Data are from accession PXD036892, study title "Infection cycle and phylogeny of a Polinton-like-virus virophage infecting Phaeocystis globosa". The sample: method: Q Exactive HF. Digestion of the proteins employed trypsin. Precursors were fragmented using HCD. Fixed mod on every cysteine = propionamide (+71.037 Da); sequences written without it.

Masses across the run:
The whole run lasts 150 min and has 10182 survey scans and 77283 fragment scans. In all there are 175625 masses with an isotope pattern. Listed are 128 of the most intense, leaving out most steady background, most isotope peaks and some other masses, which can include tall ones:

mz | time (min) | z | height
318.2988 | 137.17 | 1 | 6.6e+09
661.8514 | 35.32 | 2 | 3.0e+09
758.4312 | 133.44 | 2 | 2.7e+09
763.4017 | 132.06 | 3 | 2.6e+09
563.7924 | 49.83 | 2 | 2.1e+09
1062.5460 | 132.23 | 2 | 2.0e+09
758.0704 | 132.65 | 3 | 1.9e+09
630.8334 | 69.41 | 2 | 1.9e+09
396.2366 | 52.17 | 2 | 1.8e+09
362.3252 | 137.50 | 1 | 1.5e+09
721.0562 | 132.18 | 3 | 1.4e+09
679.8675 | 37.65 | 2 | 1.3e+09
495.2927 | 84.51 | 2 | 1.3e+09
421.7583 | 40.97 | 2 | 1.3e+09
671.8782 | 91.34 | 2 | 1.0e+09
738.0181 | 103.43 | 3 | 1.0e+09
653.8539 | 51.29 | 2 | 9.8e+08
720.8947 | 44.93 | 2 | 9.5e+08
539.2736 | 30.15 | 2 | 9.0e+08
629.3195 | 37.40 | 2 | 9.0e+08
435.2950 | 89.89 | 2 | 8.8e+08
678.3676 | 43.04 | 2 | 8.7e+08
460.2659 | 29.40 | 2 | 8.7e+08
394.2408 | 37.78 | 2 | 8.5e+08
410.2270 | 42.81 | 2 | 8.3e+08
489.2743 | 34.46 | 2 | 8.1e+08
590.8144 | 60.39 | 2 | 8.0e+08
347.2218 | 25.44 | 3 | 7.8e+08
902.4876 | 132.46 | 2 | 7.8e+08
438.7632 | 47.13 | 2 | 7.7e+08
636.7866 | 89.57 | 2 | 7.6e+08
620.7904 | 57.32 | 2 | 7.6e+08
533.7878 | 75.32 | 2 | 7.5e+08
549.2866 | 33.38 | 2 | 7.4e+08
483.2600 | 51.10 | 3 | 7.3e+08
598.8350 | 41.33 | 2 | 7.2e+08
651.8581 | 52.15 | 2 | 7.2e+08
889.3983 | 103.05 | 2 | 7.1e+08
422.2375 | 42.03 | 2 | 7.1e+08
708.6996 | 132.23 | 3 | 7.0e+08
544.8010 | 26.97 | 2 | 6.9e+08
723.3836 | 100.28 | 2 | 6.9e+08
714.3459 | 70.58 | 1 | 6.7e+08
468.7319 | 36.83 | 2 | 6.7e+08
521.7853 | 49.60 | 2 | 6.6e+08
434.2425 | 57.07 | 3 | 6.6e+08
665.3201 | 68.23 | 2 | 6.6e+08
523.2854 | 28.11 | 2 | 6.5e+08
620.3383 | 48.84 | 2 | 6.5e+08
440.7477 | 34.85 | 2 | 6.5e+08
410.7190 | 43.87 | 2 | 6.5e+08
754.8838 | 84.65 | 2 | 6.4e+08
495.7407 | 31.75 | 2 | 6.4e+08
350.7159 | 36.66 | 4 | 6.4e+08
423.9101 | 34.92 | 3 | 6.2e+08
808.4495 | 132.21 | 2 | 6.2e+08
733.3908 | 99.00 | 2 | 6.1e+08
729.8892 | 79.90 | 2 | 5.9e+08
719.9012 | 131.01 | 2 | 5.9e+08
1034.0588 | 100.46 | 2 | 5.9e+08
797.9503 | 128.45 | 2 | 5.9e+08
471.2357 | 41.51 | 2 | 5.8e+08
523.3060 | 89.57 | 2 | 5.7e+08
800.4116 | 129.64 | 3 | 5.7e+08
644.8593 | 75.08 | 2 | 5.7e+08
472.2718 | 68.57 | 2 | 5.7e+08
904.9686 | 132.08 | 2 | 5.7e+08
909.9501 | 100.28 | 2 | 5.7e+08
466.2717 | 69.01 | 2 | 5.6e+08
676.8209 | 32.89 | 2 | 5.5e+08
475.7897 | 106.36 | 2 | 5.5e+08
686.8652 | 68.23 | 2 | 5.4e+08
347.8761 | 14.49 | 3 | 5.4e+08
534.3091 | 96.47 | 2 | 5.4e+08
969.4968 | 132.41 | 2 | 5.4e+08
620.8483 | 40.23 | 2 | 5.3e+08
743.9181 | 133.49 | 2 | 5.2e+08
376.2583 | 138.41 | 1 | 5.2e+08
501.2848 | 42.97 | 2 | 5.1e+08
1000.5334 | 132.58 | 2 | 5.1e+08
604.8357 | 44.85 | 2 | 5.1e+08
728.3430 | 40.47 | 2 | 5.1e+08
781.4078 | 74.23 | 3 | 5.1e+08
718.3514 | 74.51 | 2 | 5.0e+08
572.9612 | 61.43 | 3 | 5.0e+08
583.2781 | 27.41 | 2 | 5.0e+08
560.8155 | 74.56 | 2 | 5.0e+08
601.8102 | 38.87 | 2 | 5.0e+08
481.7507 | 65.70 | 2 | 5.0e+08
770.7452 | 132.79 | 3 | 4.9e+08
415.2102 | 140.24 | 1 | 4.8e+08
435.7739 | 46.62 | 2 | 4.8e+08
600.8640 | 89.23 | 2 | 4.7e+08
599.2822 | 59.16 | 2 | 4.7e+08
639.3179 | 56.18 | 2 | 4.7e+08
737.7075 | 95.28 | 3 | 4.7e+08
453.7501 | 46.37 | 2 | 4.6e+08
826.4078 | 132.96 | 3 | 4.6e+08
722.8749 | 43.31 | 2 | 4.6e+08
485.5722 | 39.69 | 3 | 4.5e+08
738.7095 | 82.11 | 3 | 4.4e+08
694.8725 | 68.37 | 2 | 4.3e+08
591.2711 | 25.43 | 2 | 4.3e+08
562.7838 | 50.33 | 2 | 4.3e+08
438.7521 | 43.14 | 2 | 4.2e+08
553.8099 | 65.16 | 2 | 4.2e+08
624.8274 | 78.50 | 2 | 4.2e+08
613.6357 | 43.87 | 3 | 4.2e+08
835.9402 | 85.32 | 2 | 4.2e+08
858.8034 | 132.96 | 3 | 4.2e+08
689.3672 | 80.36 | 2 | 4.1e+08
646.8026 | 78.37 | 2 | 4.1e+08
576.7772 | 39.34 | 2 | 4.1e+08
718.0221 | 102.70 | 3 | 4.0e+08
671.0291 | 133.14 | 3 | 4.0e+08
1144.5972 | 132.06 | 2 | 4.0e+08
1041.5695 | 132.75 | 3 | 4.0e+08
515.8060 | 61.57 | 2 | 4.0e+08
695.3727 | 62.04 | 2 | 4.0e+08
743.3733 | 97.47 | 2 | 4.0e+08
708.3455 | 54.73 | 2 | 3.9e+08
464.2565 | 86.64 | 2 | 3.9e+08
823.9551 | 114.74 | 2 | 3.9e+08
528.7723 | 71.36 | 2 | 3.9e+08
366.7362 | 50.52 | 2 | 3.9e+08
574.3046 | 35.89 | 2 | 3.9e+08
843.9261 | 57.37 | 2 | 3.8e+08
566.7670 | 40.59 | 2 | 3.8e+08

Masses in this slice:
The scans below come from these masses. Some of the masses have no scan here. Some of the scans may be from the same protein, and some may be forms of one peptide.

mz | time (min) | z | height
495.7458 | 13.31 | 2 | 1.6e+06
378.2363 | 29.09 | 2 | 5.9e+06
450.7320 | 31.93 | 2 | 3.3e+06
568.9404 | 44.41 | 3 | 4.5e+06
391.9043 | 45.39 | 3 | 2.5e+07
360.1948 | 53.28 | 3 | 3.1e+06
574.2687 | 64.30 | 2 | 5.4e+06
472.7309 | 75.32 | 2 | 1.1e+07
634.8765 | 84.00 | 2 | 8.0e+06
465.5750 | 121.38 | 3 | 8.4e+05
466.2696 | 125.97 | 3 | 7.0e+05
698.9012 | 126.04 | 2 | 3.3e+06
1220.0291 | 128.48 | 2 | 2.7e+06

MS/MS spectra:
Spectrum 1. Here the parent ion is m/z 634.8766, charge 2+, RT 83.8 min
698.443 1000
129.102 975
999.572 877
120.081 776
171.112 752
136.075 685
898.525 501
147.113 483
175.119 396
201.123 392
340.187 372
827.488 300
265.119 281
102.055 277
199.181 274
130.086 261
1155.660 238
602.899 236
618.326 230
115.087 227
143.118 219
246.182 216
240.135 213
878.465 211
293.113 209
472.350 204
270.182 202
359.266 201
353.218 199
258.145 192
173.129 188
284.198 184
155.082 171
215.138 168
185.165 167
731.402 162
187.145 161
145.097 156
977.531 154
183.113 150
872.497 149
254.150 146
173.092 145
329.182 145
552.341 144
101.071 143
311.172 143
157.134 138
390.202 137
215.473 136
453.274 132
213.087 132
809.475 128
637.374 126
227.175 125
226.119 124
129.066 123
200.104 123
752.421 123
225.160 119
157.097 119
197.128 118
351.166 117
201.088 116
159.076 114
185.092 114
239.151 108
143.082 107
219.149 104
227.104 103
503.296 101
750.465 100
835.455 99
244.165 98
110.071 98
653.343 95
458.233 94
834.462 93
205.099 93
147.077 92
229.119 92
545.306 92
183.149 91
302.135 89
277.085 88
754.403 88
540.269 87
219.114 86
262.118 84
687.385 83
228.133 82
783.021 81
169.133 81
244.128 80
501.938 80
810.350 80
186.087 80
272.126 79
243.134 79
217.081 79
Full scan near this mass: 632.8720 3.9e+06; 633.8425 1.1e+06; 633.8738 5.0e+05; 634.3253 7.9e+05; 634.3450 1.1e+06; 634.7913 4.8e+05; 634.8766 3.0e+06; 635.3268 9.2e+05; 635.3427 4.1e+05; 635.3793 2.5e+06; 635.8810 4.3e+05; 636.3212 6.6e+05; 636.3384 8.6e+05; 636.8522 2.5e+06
Labelled peaks:
  102.055 immonium E
  129.102 y_1-H2O
  130.086 y_1-NH3
  143.118 a_2
  147.113 y_1
  171.112 b_2
  240.135 GVT-H2O internal
  246.182 y_2
  258.145 GVT internal
  270.182 b_3
  302.135 TAE internal
  329.182 GVTA internal
  340.187 PEL internal
  353.218 b_4-H2O
  359.266 y_3
  453.274 PELL internal
  472.350 y_4
  552.341 PELLV internal
  698.443 y_6
  809.475 y_7-H2O
  827.488 y_7
  898.525 y_8
  999.572 y_9
  1155.660 y_11
Candidate peptides: {"IGVTAEPELLVK": 0.99}
Source protein: cGMP-dependent protein kinase (PANT1444_LOCUS20071, A0A7S0I3B5, Phaeocystis antarctica)

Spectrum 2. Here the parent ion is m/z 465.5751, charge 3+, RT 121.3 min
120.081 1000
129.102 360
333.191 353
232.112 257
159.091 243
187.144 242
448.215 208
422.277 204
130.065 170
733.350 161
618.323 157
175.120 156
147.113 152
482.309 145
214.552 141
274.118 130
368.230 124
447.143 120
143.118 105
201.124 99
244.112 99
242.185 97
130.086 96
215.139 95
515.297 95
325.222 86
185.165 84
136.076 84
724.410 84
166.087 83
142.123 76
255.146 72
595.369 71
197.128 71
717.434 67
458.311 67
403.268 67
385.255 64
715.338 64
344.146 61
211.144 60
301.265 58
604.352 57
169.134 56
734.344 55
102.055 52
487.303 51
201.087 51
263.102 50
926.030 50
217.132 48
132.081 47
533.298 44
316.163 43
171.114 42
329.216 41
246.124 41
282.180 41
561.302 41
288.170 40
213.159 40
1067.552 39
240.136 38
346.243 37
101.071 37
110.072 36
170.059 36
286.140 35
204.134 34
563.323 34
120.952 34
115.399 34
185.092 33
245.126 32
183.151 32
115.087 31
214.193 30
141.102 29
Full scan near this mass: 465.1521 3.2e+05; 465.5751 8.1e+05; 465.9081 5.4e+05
Labelled peaks:
  120.081 immonium F
  129.102 y_1-H2O
  130.086 y_1-NH3
  147.113 y_1
  159.091 immonium W
  214.193 a_2
  242.185 b_2
  286.140 DGL internal
  316.163 y_2-NH3
  329.216 b_3
  333.191 y_2
  448.215 y_3
  487.303 a_4
  515.297 b_4
  561.302 y_4
  618.323 y_5
  715.338 y_6-H2O
  733.350 y_6
Candidate peptides: {"KLSWFDGLDWK": 0.99}
Source protein: cGMP-dependent protein kinase (PANT1444_LOCUS20187, A0A7S0NF65, Phaeocystis antarctica)

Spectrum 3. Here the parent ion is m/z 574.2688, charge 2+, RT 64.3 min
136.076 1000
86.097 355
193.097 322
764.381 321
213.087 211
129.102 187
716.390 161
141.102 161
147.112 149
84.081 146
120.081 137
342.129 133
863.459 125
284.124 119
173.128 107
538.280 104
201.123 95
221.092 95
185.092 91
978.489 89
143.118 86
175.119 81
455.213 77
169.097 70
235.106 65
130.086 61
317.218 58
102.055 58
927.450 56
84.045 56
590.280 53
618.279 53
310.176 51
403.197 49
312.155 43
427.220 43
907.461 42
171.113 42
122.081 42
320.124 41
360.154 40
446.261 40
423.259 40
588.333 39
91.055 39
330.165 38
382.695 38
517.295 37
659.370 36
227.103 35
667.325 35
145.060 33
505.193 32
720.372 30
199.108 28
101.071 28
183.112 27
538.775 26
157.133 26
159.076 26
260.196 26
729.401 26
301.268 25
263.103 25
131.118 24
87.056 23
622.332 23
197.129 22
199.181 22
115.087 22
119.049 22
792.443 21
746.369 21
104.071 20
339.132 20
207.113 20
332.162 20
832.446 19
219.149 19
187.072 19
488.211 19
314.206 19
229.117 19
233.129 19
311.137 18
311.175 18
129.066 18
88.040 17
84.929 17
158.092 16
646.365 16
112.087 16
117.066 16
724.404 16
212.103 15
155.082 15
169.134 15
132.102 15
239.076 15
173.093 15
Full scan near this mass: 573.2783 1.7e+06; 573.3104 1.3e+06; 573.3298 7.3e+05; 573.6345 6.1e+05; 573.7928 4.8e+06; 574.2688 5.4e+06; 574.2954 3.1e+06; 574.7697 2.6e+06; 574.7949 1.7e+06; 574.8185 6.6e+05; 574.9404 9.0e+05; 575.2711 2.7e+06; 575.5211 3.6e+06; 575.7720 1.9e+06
Labelled peaks:
  84.045 immonium E-H2O
  84.081 immonium K-NH3
  86.097 immonium L/I
  88.040 immonium D
  102.055 immonium E
  129.102 y_1-H2O
  130.086 y_1-NH3
  136.076 immonium Y
  147.112 y_1
  193.097 a_2
  199.108 PE-CO internal
  201.123 DL-CO internal
  221.092 b_2
  227.103 PE internal
  229.117 DL internal
  310.176 y_2
  342.129 PED internal
  382.695 y_6++
  423.259 y_3
  455.213 PEDL internal
  505.193 YPED internal
  538.280 y_4
  618.279 PEDLY internal
  667.325 y_5
  746.369 y_6-H2O
  764.381 y_6
  927.450 y_7
Candidate peptides: {"GYYPEDLYK": 0.99}
Source protein: cGMP-dependent protein kinase (PANT1444_LOCUS20071, A0A7S0I3B5, Phaeocystis antarctica)

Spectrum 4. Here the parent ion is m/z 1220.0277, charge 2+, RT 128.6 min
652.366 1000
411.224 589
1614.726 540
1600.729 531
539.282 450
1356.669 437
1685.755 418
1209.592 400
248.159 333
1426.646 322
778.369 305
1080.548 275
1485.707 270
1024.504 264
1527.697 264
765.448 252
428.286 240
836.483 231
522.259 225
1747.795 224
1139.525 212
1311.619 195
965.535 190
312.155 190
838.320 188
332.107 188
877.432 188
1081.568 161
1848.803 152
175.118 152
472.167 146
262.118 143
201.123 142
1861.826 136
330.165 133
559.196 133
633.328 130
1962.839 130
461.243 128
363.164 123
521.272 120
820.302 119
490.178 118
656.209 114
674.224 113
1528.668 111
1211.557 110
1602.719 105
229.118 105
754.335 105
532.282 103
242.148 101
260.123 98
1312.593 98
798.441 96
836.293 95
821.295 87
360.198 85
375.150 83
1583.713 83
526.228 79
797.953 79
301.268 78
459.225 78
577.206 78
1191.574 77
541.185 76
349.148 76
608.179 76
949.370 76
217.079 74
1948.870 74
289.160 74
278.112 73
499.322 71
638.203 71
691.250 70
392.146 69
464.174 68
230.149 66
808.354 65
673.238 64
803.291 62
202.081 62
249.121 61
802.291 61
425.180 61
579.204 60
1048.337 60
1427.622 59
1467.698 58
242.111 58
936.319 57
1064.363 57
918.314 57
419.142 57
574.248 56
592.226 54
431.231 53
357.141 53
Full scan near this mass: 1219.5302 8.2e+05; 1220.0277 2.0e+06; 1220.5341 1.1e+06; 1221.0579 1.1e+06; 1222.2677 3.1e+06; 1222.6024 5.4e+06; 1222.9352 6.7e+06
Labelled peaks:
  202.081 SN internal
  217.079 TD internal
  230.149 y_2-H2O
  242.111 b_3-H2O
  242.148 LQ internal
  248.159 y_2
  260.123 b_3
  262.118 NF internal
  332.107 TDD internal
  349.148 SNF internal
  357.141 b_4-H2O
  375.150 b_4
  392.146 FDE internal
  411.224 y_3
  419.142 TDDS internal
  464.174 DSNF internal
  472.167 b_5-H2O
  490.178 b_5
  521.272 y_4-H2O
  522.259 y_4-NH3
  539.282 y_4
  559.196 b_6-H2O
  577.206 b_6
  652.366 y_5
  673.238 b_7-H2O
  674.224 b_7-NH3
  691.250 b_7
  765.448 y_6
  820.302 b_8-H2O
  821.295 b_8-NH3
  836.483 y_7
  838.320 b_8
  936.319 b_9-NH3
  965.535 y_8
  1064.363 b_10-H2O
  1080.548 y_9
  1191.574 y_10-H2O
  1209.592 y_10
  1356.669 y_11
  1467.698 y_12-H2O
  1485.707 y_12
  1583.713 y_13-NH3
  1600.729 y_13
  1747.795 y_14
  1861.826 y_15
  1948.870 y_16
Candidate peptides: {"SATDDSNFDEFEDEAILQYTK selected as M+1": 0.99}
Source protein: cGMP-dependent protein kinase (PANT1444_LOCUS20187, A0A7S0NF65, Phaeocystis antarctica)

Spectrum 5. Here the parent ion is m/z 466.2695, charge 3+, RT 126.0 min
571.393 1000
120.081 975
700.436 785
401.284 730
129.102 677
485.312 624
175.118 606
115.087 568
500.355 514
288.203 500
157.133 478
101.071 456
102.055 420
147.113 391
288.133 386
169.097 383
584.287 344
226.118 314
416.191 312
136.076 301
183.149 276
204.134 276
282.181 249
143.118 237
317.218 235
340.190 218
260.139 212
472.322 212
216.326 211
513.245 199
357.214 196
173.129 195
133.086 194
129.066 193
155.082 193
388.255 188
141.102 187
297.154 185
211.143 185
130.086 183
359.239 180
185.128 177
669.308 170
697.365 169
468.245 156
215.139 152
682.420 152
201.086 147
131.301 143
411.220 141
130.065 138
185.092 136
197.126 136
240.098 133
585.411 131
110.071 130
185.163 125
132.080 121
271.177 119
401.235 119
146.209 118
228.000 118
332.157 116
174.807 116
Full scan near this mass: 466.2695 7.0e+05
Labelled peaks:
  101.071 immonium Q
  102.055 immonium E
  175.118 y_1
  260.139 a_2
  271.177 y_2-NH3
  282.181 PAI internal
  288.133 b_2
  288.203 y_2
  297.154 QPA internal
  401.284 y_3
  411.220 PAIE internal
  416.191 b_3
  500.355 y_4
  513.245 b_4
  571.393 y_5
  584.287 b_5
  682.420 y_6-H2O
  697.365 b_6
  700.436 y_6
Candidate peptides: {"TWQPAIEAVILR": 0.99}
Source protein: eIF3a PCI domain-containing protein (PANT1444_LOCUS7177, A0A7S0EDE4, Phaeocystis antarctica)

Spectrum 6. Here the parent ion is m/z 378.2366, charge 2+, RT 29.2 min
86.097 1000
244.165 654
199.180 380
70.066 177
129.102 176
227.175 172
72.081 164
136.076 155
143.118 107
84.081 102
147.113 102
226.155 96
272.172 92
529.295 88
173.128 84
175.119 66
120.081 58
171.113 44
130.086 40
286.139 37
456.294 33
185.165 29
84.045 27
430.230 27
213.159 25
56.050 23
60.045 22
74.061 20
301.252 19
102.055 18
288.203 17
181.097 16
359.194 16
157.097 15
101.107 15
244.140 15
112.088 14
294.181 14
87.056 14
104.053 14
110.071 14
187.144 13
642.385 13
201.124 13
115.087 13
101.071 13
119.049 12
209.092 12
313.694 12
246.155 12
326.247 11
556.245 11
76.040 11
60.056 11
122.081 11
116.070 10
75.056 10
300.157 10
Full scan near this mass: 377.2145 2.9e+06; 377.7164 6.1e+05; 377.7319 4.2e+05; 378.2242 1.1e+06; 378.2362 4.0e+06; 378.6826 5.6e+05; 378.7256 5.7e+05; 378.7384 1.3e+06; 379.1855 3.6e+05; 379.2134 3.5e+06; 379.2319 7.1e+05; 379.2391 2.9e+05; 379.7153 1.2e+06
Labelled peaks:
  70.066 immonium P
  72.081 immonium V
  84.081 immonium K-NH3
  86.097 immonium L/I
  101.107 immonium K
  129.102 y_1-H2O
  130.086 y_1-NH3
  143.118 VA-CO internal
  147.113 y_1
  171.113 VA internal
  185.165 LV-CO internal
  199.180 a_2
  213.159 LV internal
  226.155 y_2-H2O
  227.175 b_2
  244.165 y_2
  286.139 VAD internal
  326.247 b_3
  359.194 y_3
  430.230 y_4
  529.295 y_5
  642.385 y_6
Candidate peptides: {"LLVADPK": 0.99}
Source protein: cGMP-dependent protein kinase (PANT1444_LOCUS20187, A0A7S0NF65, Phaeocystis antarctica)

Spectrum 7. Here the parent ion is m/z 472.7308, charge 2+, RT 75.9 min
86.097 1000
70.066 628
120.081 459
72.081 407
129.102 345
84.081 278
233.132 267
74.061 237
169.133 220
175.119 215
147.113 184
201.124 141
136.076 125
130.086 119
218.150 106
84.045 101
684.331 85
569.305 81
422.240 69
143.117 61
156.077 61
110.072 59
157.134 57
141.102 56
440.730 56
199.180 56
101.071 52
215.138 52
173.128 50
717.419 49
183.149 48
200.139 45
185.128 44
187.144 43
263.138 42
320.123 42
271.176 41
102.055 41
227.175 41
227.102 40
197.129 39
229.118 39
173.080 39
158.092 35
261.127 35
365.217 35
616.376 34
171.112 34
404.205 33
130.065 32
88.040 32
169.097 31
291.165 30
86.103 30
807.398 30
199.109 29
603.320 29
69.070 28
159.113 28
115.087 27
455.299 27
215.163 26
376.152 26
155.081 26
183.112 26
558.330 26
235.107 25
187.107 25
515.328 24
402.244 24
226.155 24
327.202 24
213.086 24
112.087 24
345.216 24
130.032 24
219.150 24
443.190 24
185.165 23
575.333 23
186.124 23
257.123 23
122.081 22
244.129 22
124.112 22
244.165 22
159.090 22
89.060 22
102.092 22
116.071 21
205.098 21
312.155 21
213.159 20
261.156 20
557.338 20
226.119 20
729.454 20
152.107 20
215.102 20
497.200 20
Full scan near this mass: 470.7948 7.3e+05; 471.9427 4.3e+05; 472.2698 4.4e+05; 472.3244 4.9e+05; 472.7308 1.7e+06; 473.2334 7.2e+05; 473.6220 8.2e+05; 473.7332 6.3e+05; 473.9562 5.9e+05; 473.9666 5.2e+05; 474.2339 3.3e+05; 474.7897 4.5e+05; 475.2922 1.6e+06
Labelled peaks:
  84.081 immonium K-NH3
  86.097 immonium L/I
  88.040 immonium D
  120.081 immonium F
  129.102 y_1-H2O
  130.086 y_1-NH3
  147.113 y_1
  197.129 b_2-CH4SO
  200.139 y_2-H2O
  201.124 y_2-NH3
  218.150 y_2
  233.132 a_2
  261.127 b_2
  312.155 b_3-CH4SO
  320.123 DFG internal
  365.217 y_3
  376.152 b_3
  422.240 y_4
  440.730 parent-CH4SO++
  569.305 y_5
  684.331 y_6
Candidate peptides: {"M[Oxidation]IDFGFAK": 0.99}
Source protein: cGMP-dependent protein kinase (PANT1444_LOCUS20187, A0A7S0NF65, Phaeocystis antarctica)

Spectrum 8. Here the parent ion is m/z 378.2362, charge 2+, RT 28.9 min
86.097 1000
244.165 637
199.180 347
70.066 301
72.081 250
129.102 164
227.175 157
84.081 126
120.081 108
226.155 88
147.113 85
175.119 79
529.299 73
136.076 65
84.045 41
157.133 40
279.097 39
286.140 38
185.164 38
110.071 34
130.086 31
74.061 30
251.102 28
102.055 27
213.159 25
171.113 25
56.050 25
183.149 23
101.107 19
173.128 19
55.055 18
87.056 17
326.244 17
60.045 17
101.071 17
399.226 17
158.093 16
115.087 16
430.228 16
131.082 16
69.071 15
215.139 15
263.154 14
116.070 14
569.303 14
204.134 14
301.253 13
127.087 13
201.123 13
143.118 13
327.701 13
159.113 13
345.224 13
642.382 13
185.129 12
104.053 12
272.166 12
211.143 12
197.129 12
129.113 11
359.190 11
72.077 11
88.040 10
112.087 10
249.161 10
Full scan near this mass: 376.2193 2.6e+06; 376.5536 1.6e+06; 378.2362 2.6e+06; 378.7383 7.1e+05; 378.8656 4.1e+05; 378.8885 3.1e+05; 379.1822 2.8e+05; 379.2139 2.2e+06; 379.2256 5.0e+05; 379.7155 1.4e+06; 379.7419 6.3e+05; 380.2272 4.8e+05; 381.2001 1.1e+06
The same precursor as scan 6 and at about the same time. Shared peaks include that scan's b_2, b_3, y_1, y_2, y_3, y_4, y_5 and y_6.
Labelled peaks:
  70.066 immonium P
  72.081 immonium V
  84.081 immonium K-NH3
  86.097 immonium L/I
  88.040 immonium D
  101.107 immonium K
  129.102 y_1-H2O
  130.086 y_1-NH3
  143.118 VA-CO internal
  147.113 y_1
  171.113 VA internal
  185.164 LV-CO internal
  199.180 a_2
  213.159 LV internal
  226.155 y_2-H2O
  227.175 b_2
  244.165 y_2
  286.140 VAD internal
  326.244 b_3
  359.190 y_3
  399.226 LVAD internal
  430.228 y_4
  529.299 y_5
  642.382 y_6
Candidate peptides: {"LLVADPK": 0.99}
Source protein: cGMP-dependent protein kinase (PANT1444_LOCUS20187, A0A7S0NF65, Phaeocystis antarctica)

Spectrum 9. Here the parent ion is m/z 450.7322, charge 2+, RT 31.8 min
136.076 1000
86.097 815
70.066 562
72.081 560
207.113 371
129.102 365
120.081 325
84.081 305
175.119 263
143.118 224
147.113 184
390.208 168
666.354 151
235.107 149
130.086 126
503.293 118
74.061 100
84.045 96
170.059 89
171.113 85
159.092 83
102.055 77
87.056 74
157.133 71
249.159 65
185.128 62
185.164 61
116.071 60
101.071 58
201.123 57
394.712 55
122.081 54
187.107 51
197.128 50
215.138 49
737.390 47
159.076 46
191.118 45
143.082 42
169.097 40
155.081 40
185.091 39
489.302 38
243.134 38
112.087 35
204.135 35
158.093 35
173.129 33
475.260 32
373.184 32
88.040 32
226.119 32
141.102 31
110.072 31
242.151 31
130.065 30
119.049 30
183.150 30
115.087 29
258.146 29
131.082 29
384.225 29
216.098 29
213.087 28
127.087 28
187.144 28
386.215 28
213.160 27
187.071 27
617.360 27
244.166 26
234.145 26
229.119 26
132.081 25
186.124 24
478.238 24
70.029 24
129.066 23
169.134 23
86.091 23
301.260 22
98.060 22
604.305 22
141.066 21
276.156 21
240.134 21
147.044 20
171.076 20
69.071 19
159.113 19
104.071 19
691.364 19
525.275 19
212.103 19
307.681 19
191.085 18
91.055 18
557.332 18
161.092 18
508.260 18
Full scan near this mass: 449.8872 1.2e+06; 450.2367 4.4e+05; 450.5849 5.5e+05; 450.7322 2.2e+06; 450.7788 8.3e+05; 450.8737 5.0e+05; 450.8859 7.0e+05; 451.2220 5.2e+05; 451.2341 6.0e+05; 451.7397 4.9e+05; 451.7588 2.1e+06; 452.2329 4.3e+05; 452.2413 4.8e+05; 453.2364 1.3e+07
Labelled peaks:
  84.045 immonium Q-NH3
  86.097 immonium L/I
  101.071 immonium Q
  112.087 immonium R-NH3
  136.076 immonium Y
  158.093 y_1-NH3
  175.119 y_1
  207.113 a_2
  235.107 b_2
  373.184 y_3-NH3
  390.208 y_3
  503.293 y_4
  666.354 y_5
  737.390 y_6
Candidate peptides: {"YAYLSQR": 0.95}
Source protein: cGMP-dependent protein kinase (PANT1444_LOCUS20071, A0A7S0I3B5, Phaeocystis antarctica)

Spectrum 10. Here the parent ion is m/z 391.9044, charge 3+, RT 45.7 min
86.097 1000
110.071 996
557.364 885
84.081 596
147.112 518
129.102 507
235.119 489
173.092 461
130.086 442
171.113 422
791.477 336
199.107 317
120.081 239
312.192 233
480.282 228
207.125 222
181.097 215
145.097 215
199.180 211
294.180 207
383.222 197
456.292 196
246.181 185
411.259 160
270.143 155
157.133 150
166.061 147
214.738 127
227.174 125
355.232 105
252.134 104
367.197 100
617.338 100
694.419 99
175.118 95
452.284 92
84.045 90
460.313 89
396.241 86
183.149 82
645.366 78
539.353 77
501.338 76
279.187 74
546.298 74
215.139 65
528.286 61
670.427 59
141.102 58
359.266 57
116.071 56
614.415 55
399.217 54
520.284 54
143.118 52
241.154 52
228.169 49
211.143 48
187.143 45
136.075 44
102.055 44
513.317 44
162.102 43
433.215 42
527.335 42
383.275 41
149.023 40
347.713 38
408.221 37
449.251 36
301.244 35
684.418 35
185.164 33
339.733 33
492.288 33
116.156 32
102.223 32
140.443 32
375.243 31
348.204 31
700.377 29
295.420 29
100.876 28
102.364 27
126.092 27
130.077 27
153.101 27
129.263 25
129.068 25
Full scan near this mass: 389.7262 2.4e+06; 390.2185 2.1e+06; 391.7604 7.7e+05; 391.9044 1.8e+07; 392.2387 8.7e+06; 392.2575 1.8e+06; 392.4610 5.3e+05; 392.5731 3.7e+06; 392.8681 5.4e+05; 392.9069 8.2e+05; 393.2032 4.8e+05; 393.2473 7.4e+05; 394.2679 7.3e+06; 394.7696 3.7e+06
Labelled peaks:
  84.081 immonium K-NH3
  86.097 immonium L/I
  110.071 immonium H
  129.102 y_1-H2O
  130.086 y_1-NH3
  147.112 y_1
  171.113 PT-CO internal
  181.097 PT-H2O internal
  183.149 LP-CO internal
  187.143 a_2
  199.107 PT internal
  207.125 PH-CO internal
  211.143 LP internal
  215.139 b_2
  235.119 PH internal
  279.187 y_5++
  294.180 b_3-H2O
  312.192 b_3
  347.713 y_6++
  355.232 a_4
  383.222 b_4
  396.241 y_7++
  411.259 VPTI internal
  452.284 a_5
  480.282 b_5
  539.353 y_5-H2O
  557.364 y_5
  617.338 b_6
  645.366 PHVPTI internal
  694.419 y_6
  791.477 y_7
Candidate peptides: {"TLPAPHVPTIK": 0.95}
Source protein: cGMP-dependent protein kinase (PANT1444_LOCUS20187, A0A7S0NF65, Phaeocystis antarctica)

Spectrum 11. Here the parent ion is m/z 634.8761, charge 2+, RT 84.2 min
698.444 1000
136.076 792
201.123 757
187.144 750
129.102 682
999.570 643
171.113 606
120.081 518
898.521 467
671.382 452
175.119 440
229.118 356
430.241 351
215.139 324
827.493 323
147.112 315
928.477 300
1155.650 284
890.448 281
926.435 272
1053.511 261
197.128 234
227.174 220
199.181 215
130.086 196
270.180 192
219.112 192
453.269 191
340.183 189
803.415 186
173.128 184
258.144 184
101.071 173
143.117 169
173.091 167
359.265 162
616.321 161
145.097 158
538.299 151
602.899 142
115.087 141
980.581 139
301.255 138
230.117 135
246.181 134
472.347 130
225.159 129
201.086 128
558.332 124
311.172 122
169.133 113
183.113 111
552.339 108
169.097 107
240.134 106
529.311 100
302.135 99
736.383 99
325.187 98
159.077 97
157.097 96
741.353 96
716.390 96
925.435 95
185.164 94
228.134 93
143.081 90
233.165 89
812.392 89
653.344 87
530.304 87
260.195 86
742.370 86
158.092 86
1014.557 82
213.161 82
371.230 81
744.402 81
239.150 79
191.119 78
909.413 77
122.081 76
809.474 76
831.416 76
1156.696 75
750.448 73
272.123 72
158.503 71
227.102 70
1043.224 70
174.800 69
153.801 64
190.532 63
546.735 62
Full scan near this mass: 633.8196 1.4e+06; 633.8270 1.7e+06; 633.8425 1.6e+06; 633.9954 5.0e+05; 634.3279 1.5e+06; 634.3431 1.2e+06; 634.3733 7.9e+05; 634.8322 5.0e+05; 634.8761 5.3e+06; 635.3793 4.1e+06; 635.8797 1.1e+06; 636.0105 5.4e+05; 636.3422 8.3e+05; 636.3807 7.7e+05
Same precursor as scan 1 and at about the same time. Shared peaks include scan 1's y_2, y_3, y_4, y_6, y_7, y_8, y_9 and y_11.
Labelled peaks:
  129.102 y_1-H2O
  130.086 y_1-NH3
  143.117 a_2
  147.112 y_1
  171.113 b_2
  240.134 GVT-H2O internal
  246.181 y_2
  258.144 GVT internal
  270.180 b_3
  302.135 TAE internal
  340.183 PEL internal
  359.265 y_3
  371.230 b_4
  453.269 PELL internal
  472.347 y_4
  552.339 PELLV internal
  698.444 y_6
  809.474 y_7-H2O
  827.493 y_7
  898.521 y_8
  999.570 y_9
  1155.650 y_11
Candidate peptides: {"IGVTAEPELLVK": 0.99}
Source protein: cGMP-dependent protein kinase (PANT1444_LOCUS20071, A0A7S0I3B5, Phaeocystis antarctica)

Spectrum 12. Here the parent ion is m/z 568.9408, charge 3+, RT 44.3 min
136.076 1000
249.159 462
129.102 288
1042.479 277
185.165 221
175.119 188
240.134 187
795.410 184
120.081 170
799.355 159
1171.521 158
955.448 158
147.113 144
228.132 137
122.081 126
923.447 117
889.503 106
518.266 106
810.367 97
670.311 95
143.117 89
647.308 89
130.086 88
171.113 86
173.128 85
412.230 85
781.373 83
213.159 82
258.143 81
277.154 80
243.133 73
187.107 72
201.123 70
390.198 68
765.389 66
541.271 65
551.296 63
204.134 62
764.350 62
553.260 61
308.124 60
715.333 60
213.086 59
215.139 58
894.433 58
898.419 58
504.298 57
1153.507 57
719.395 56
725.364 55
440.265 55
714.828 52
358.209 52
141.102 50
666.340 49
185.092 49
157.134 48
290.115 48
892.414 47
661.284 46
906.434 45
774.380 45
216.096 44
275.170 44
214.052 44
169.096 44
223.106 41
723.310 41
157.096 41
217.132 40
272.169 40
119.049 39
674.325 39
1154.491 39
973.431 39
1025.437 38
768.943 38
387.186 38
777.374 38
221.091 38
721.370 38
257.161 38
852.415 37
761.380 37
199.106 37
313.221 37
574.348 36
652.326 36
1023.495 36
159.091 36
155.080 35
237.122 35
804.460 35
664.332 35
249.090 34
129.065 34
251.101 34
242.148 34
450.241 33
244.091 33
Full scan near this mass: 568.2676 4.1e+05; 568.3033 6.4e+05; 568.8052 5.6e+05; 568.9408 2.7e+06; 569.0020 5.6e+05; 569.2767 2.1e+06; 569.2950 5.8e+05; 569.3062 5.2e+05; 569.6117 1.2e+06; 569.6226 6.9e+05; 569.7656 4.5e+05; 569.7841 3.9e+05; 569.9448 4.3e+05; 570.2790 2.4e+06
Labelled peaks:
  129.102 y_1-H2O
  130.086 y_1-NH3
  136.076 immonium Y
  147.113 y_1
  249.159 a_2
  257.161 y_2-H2O
  258.143 y_2-NH3
  275.170 y_2
  277.154 b_2
  290.115 YGS-H2O internal
  308.124 YGS internal
  387.186 GSIE internal
  412.230 y_3
  541.271 y_4
  670.311 y_5
  714.828 y_13++
  715.333 y_13++ isotope
  799.355 y_6
  898.419 y_7
  955.448 y_8
  1025.437 y_9-NH3
  1042.479 y_9
  1153.507 y_10-H2O
  1154.491 y_10-NH3
  1171.521 y_10
Candidate peptides: {"LYGSIESGVQ[Deamidated]EEHQK": 0.99}
Source protein: eIF3a PCI domain-containing protein (PANT1444_LOCUS7177, A0A7S0EDE4, Phaeocystis antarctica)

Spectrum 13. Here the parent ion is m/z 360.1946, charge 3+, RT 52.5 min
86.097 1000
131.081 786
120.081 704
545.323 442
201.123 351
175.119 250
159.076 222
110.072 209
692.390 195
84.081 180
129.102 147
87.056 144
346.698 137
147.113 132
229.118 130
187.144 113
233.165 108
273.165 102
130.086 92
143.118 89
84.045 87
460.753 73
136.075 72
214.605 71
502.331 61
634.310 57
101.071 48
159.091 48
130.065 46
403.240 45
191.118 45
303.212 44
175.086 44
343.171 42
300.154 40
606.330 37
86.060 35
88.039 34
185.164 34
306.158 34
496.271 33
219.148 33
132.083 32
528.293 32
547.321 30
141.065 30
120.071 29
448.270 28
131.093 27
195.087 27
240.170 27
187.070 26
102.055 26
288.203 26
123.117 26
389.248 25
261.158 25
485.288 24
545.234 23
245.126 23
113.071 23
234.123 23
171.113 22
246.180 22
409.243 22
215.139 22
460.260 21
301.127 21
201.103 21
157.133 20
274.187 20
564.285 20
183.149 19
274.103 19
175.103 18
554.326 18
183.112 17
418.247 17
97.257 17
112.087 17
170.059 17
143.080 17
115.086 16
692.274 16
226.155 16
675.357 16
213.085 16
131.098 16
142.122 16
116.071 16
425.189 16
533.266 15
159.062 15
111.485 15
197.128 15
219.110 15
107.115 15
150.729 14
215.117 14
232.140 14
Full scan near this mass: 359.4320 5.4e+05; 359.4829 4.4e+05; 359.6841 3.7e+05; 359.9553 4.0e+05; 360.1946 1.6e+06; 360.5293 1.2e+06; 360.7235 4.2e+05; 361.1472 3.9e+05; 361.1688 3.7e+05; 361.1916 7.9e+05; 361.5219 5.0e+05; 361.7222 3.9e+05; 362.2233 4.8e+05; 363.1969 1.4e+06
Labelled peaks:
  84.045 immonium E-H2O
  84.081 immonium K-NH3
  86.097 immonium L/I
  102.055 immonium E
  112.087 immonium R-NH3
  129.102 y_1-H2O
  130.086 y_1-NH3
  147.113 y_1
  274.103 b_3
  300.154 EGI internal
  346.698 y_6++
  389.248 y_4
  403.240 y_7++
  496.271 y_9++
  675.357 y_6-NH3
  692.390 y_6
Candidate peptides: {"SEGIRM[Oxidation]GKGK": 0.25, "anything else": 0.75}
Source protein: Ribosomal protein L16 (rpl16, G9FIR0, Phaeocystis antarctica), if the peptide is right

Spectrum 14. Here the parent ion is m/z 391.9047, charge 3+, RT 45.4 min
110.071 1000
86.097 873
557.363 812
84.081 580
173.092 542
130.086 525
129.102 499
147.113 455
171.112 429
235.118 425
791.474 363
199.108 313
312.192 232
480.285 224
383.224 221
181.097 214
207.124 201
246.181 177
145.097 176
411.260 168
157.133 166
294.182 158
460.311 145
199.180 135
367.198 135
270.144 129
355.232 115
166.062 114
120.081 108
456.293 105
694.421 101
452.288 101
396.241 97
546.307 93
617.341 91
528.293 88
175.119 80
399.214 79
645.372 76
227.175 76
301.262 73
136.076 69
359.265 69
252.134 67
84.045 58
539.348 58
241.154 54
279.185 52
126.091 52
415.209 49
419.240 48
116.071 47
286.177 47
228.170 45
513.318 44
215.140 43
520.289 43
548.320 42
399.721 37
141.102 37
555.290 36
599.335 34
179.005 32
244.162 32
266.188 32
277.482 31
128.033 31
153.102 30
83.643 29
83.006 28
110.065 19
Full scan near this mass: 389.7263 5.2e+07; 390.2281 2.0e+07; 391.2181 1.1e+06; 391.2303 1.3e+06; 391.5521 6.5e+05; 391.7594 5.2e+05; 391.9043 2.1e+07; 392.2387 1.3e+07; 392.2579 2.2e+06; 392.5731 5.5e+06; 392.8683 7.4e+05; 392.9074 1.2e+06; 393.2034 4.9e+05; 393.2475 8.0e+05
Same precursor as scan 10 and at about the same time. Recurring here: scan 10's b_5, b_6, y_1, y_5, y_5++, y_6, y_7 and y_7++.
Labelled peaks:
  84.081 immonium K-NH3
  86.097 immonium L/I
  110.071 immonium H
  129.102 y_1-H2O
  130.086 y_1-NH3
  147.113 y_1
  171.112 PT-CO internal
  181.097 PT-H2O internal
  199.108 PT internal
  207.124 PH-CO internal
  215.140 b_2
  235.118 PH internal
  279.185 y_5++
  294.182 b_3-H2O
  312.192 b_3
  355.232 a_4
  383.224 b_4
  396.241 y_7++
  411.260 VPTI internal
  452.288 a_5
  480.285 b_5
  539.348 y_5-H2O
  557.363 y_5
  599.335 b_6-H2O
  617.341 b_6
  645.372 PHVPTI internal
  694.421 y_6
  791.474 y_7
Candidate peptides: {"TLPAPHVPTIK": 0.95}
Source protein: cGMP-dependent protein kinase (PANT1444_LOCUS20187, A0A7S0NF65, Phaeocystis antarctica)

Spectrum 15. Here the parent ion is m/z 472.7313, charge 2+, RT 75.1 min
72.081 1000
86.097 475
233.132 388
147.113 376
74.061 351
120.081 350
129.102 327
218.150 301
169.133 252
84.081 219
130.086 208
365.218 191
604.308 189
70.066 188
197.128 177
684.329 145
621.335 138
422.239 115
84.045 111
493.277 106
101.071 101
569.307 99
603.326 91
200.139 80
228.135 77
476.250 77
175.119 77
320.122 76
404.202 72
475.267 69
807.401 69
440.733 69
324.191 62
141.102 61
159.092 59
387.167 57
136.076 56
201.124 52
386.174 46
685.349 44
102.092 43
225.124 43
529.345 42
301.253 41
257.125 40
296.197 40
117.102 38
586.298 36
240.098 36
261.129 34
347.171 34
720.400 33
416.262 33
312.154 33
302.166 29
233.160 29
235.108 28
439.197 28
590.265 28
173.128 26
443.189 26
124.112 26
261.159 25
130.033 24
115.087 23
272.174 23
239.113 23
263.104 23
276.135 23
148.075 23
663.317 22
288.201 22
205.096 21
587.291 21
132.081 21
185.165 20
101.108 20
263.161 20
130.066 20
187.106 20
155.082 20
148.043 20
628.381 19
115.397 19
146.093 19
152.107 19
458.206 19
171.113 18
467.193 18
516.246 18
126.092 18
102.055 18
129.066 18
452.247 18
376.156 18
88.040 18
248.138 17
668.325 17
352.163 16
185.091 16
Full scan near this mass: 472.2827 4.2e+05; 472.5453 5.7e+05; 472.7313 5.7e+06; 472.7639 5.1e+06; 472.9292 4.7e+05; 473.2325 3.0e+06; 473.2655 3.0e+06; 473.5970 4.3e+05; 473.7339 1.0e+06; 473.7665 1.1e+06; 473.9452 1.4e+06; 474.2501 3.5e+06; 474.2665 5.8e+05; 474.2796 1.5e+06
Same precursor as scan 7. Shared peaks include that scan's b_2, b_3, y_1, y_2, y_3, y_4, y_5 and y_6.
Labelled peaks:
  84.081 immonium K-NH3
  86.097 immonium L/I
  88.040 immonium D
  101.108 immonium K
  120.081 immonium F
  129.102 y_1-H2O
  130.086 y_1-NH3
  147.113 y_1
  197.128 b_2-CH4SO
  200.139 y_2-H2O
  201.124 y_2-NH3
  218.150 y_2
  233.132 a_2
  261.129 b_2
  276.135 GFA internal
  312.154 b_3-CH4SO
  320.122 DFG internal
  352.163 FGF internal
  365.218 y_3
  376.156 b_3
  422.239 y_4
  440.733 parent-CH4SO++
  467.193 DFGF internal
  516.246 b_5-CH4SO
  569.307 y_5
  663.317 b_6-CH4SO
  684.329 y_6
Candidate peptides: {"M[Oxidation]IDFGFAK": 0.99}
Source protein: cGMP-dependent protein kinase (PANT1444_LOCUS20187, A0A7S0NF65, Phaeocystis antarctica)

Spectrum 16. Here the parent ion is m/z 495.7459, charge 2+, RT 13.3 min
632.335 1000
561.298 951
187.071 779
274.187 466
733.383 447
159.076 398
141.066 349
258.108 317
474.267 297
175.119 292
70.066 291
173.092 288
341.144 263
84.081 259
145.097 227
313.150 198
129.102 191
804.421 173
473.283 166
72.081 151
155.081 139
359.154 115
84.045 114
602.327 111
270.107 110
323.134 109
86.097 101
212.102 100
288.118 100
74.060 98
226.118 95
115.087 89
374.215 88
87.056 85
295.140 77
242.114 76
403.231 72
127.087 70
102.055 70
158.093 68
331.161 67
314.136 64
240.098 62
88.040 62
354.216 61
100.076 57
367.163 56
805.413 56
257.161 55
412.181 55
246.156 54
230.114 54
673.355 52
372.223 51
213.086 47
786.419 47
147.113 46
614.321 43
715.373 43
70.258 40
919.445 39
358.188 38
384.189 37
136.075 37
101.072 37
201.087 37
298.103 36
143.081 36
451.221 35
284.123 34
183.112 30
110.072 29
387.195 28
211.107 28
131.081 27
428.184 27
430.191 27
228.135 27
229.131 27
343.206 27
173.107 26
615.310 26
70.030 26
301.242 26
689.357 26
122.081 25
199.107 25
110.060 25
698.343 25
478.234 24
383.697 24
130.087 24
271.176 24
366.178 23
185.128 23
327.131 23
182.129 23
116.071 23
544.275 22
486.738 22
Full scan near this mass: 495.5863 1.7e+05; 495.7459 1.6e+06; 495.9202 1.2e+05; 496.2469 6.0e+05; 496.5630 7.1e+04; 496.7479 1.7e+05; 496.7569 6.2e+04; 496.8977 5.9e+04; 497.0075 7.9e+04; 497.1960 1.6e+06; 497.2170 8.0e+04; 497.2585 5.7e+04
Labelled peaks:
  72.081 immonium V
  74.060 immonium T
  84.045 immonium E-H2O
  88.040 immonium D
  102.055 immonium E
  145.097 AT-CO internal
  155.081 AT-H2O internal
  158.093 y_1-NH3
  159.076 a_2
  173.092 AT internal
  175.119 y_1
  187.071 b_2
  201.087 AE internal
  230.114 a_3
  240.098 b_3-H2O
  257.161 y_2-NH3
  258.108 b_3
  270.107 DAT-H2O internal
  274.187 y_2
  288.118 DAT internal
  331.161 a_4
  341.144 b_4-H2O
  358.188 y_7-H2O++
  359.154 b_4
  403.231 y_3
  412.181 b_5-H2O
  430.191 b_5
  451.221 y_9-H2O++
  474.267 y_4
  486.738 parent-H2O++
  544.275 y_5-NH3
  561.298 y_5
  614.321 y_6-H2O
  615.310 y_6-NH3
  632.335 y_6
  715.373 y_7-H2O
  733.383 y_7
  804.421 y_8
  919.445 y_9
Candidate peptides: {"ADATASAEVR": 0.99}
Source protein: eIF3a PCI domain-containing protein (PANT1444_LOCUS7177, A0A7S0EDE4, Phaeocystis antarctica)

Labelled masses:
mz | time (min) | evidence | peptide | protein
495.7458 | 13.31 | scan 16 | ADATASAEVR | eIF3a PCI domain-containing protein (A0A7S0EDE4)
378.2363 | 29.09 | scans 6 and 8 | LLVADPK | cGMP-dependent protein kinase (A0A7S0NF65)
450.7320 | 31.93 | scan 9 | YAYLSQR | cGMP-dependent protein kinase (A0A7S0I3B5)
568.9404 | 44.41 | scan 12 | LYGSIESGVQ[Deamidated]EEHQK | eIF3a PCI domain-containing protein (A0A7S0EDE4)
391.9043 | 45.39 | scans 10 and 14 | TLPAPHVPTIK | cGMP-dependent protein kinase (A0A7S0NF65)
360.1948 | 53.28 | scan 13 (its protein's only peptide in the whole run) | SEGIRM[Oxidation]GKGK (only a guess) | rpl16, if the peptide is right (rests on one peptide)
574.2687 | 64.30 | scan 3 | GYYPEDLYK | cGMP-dependent protein kinase (A0A7S0I3B5)
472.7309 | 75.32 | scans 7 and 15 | M[Oxidation]IDFGFAK | cGMP-dependent protein kinase (A0A7S0NF65)
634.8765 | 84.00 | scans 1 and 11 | IGVTAEPELLVK | cGMP-dependent protein kinase (A0A7S0I3B5)
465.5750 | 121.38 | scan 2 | KLSWFDGLDWK | cGMP-dependent protein kinase (A0A7S0NF65)
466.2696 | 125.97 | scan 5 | TWQPAIEAVILR | eIF3a PCI domain-containing protein (A0A7S0EDE4)
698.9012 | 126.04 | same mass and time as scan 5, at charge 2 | TWQPAIEAVILR | eIF3a PCI domain-containing protein (A0A7S0EDE4)
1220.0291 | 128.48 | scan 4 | SATDDSNFDEFEDEAILQYTK selected as M+1 | cGMP-dependent protein kinase (A0A7S0NF65)

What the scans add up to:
- Scans 1, 3, 9 and 11: 3 peptides of cGMP-dependent protein kinase (PANT1444_LOCUS20071, A0A7S0I3B5, Phaeocystis antarctica). These scans cover residues 92-107 and 307-318 of its 1080 residues.
- Scans 2, 4, 6, 7, 8, 10, 14 and 15: 5 peptides of cGMP-dependent protein kinase (PANT1444_LOCUS20187, A0A7S0NF65, Phaeocystis antarctica). These scans cover residues 193-200, 283-289, 304-314 and 320-351 of its 372 residues.
- Scans 5, 12 and 16: 3 peptides of eIF3a PCI domain-containing protein (PANT1444_LOCUS7177, A0A7S0EDE4, Phaeocystis antarctica). These scans cover residues 53-64, 511-520 and 553-567 of its 956 residues.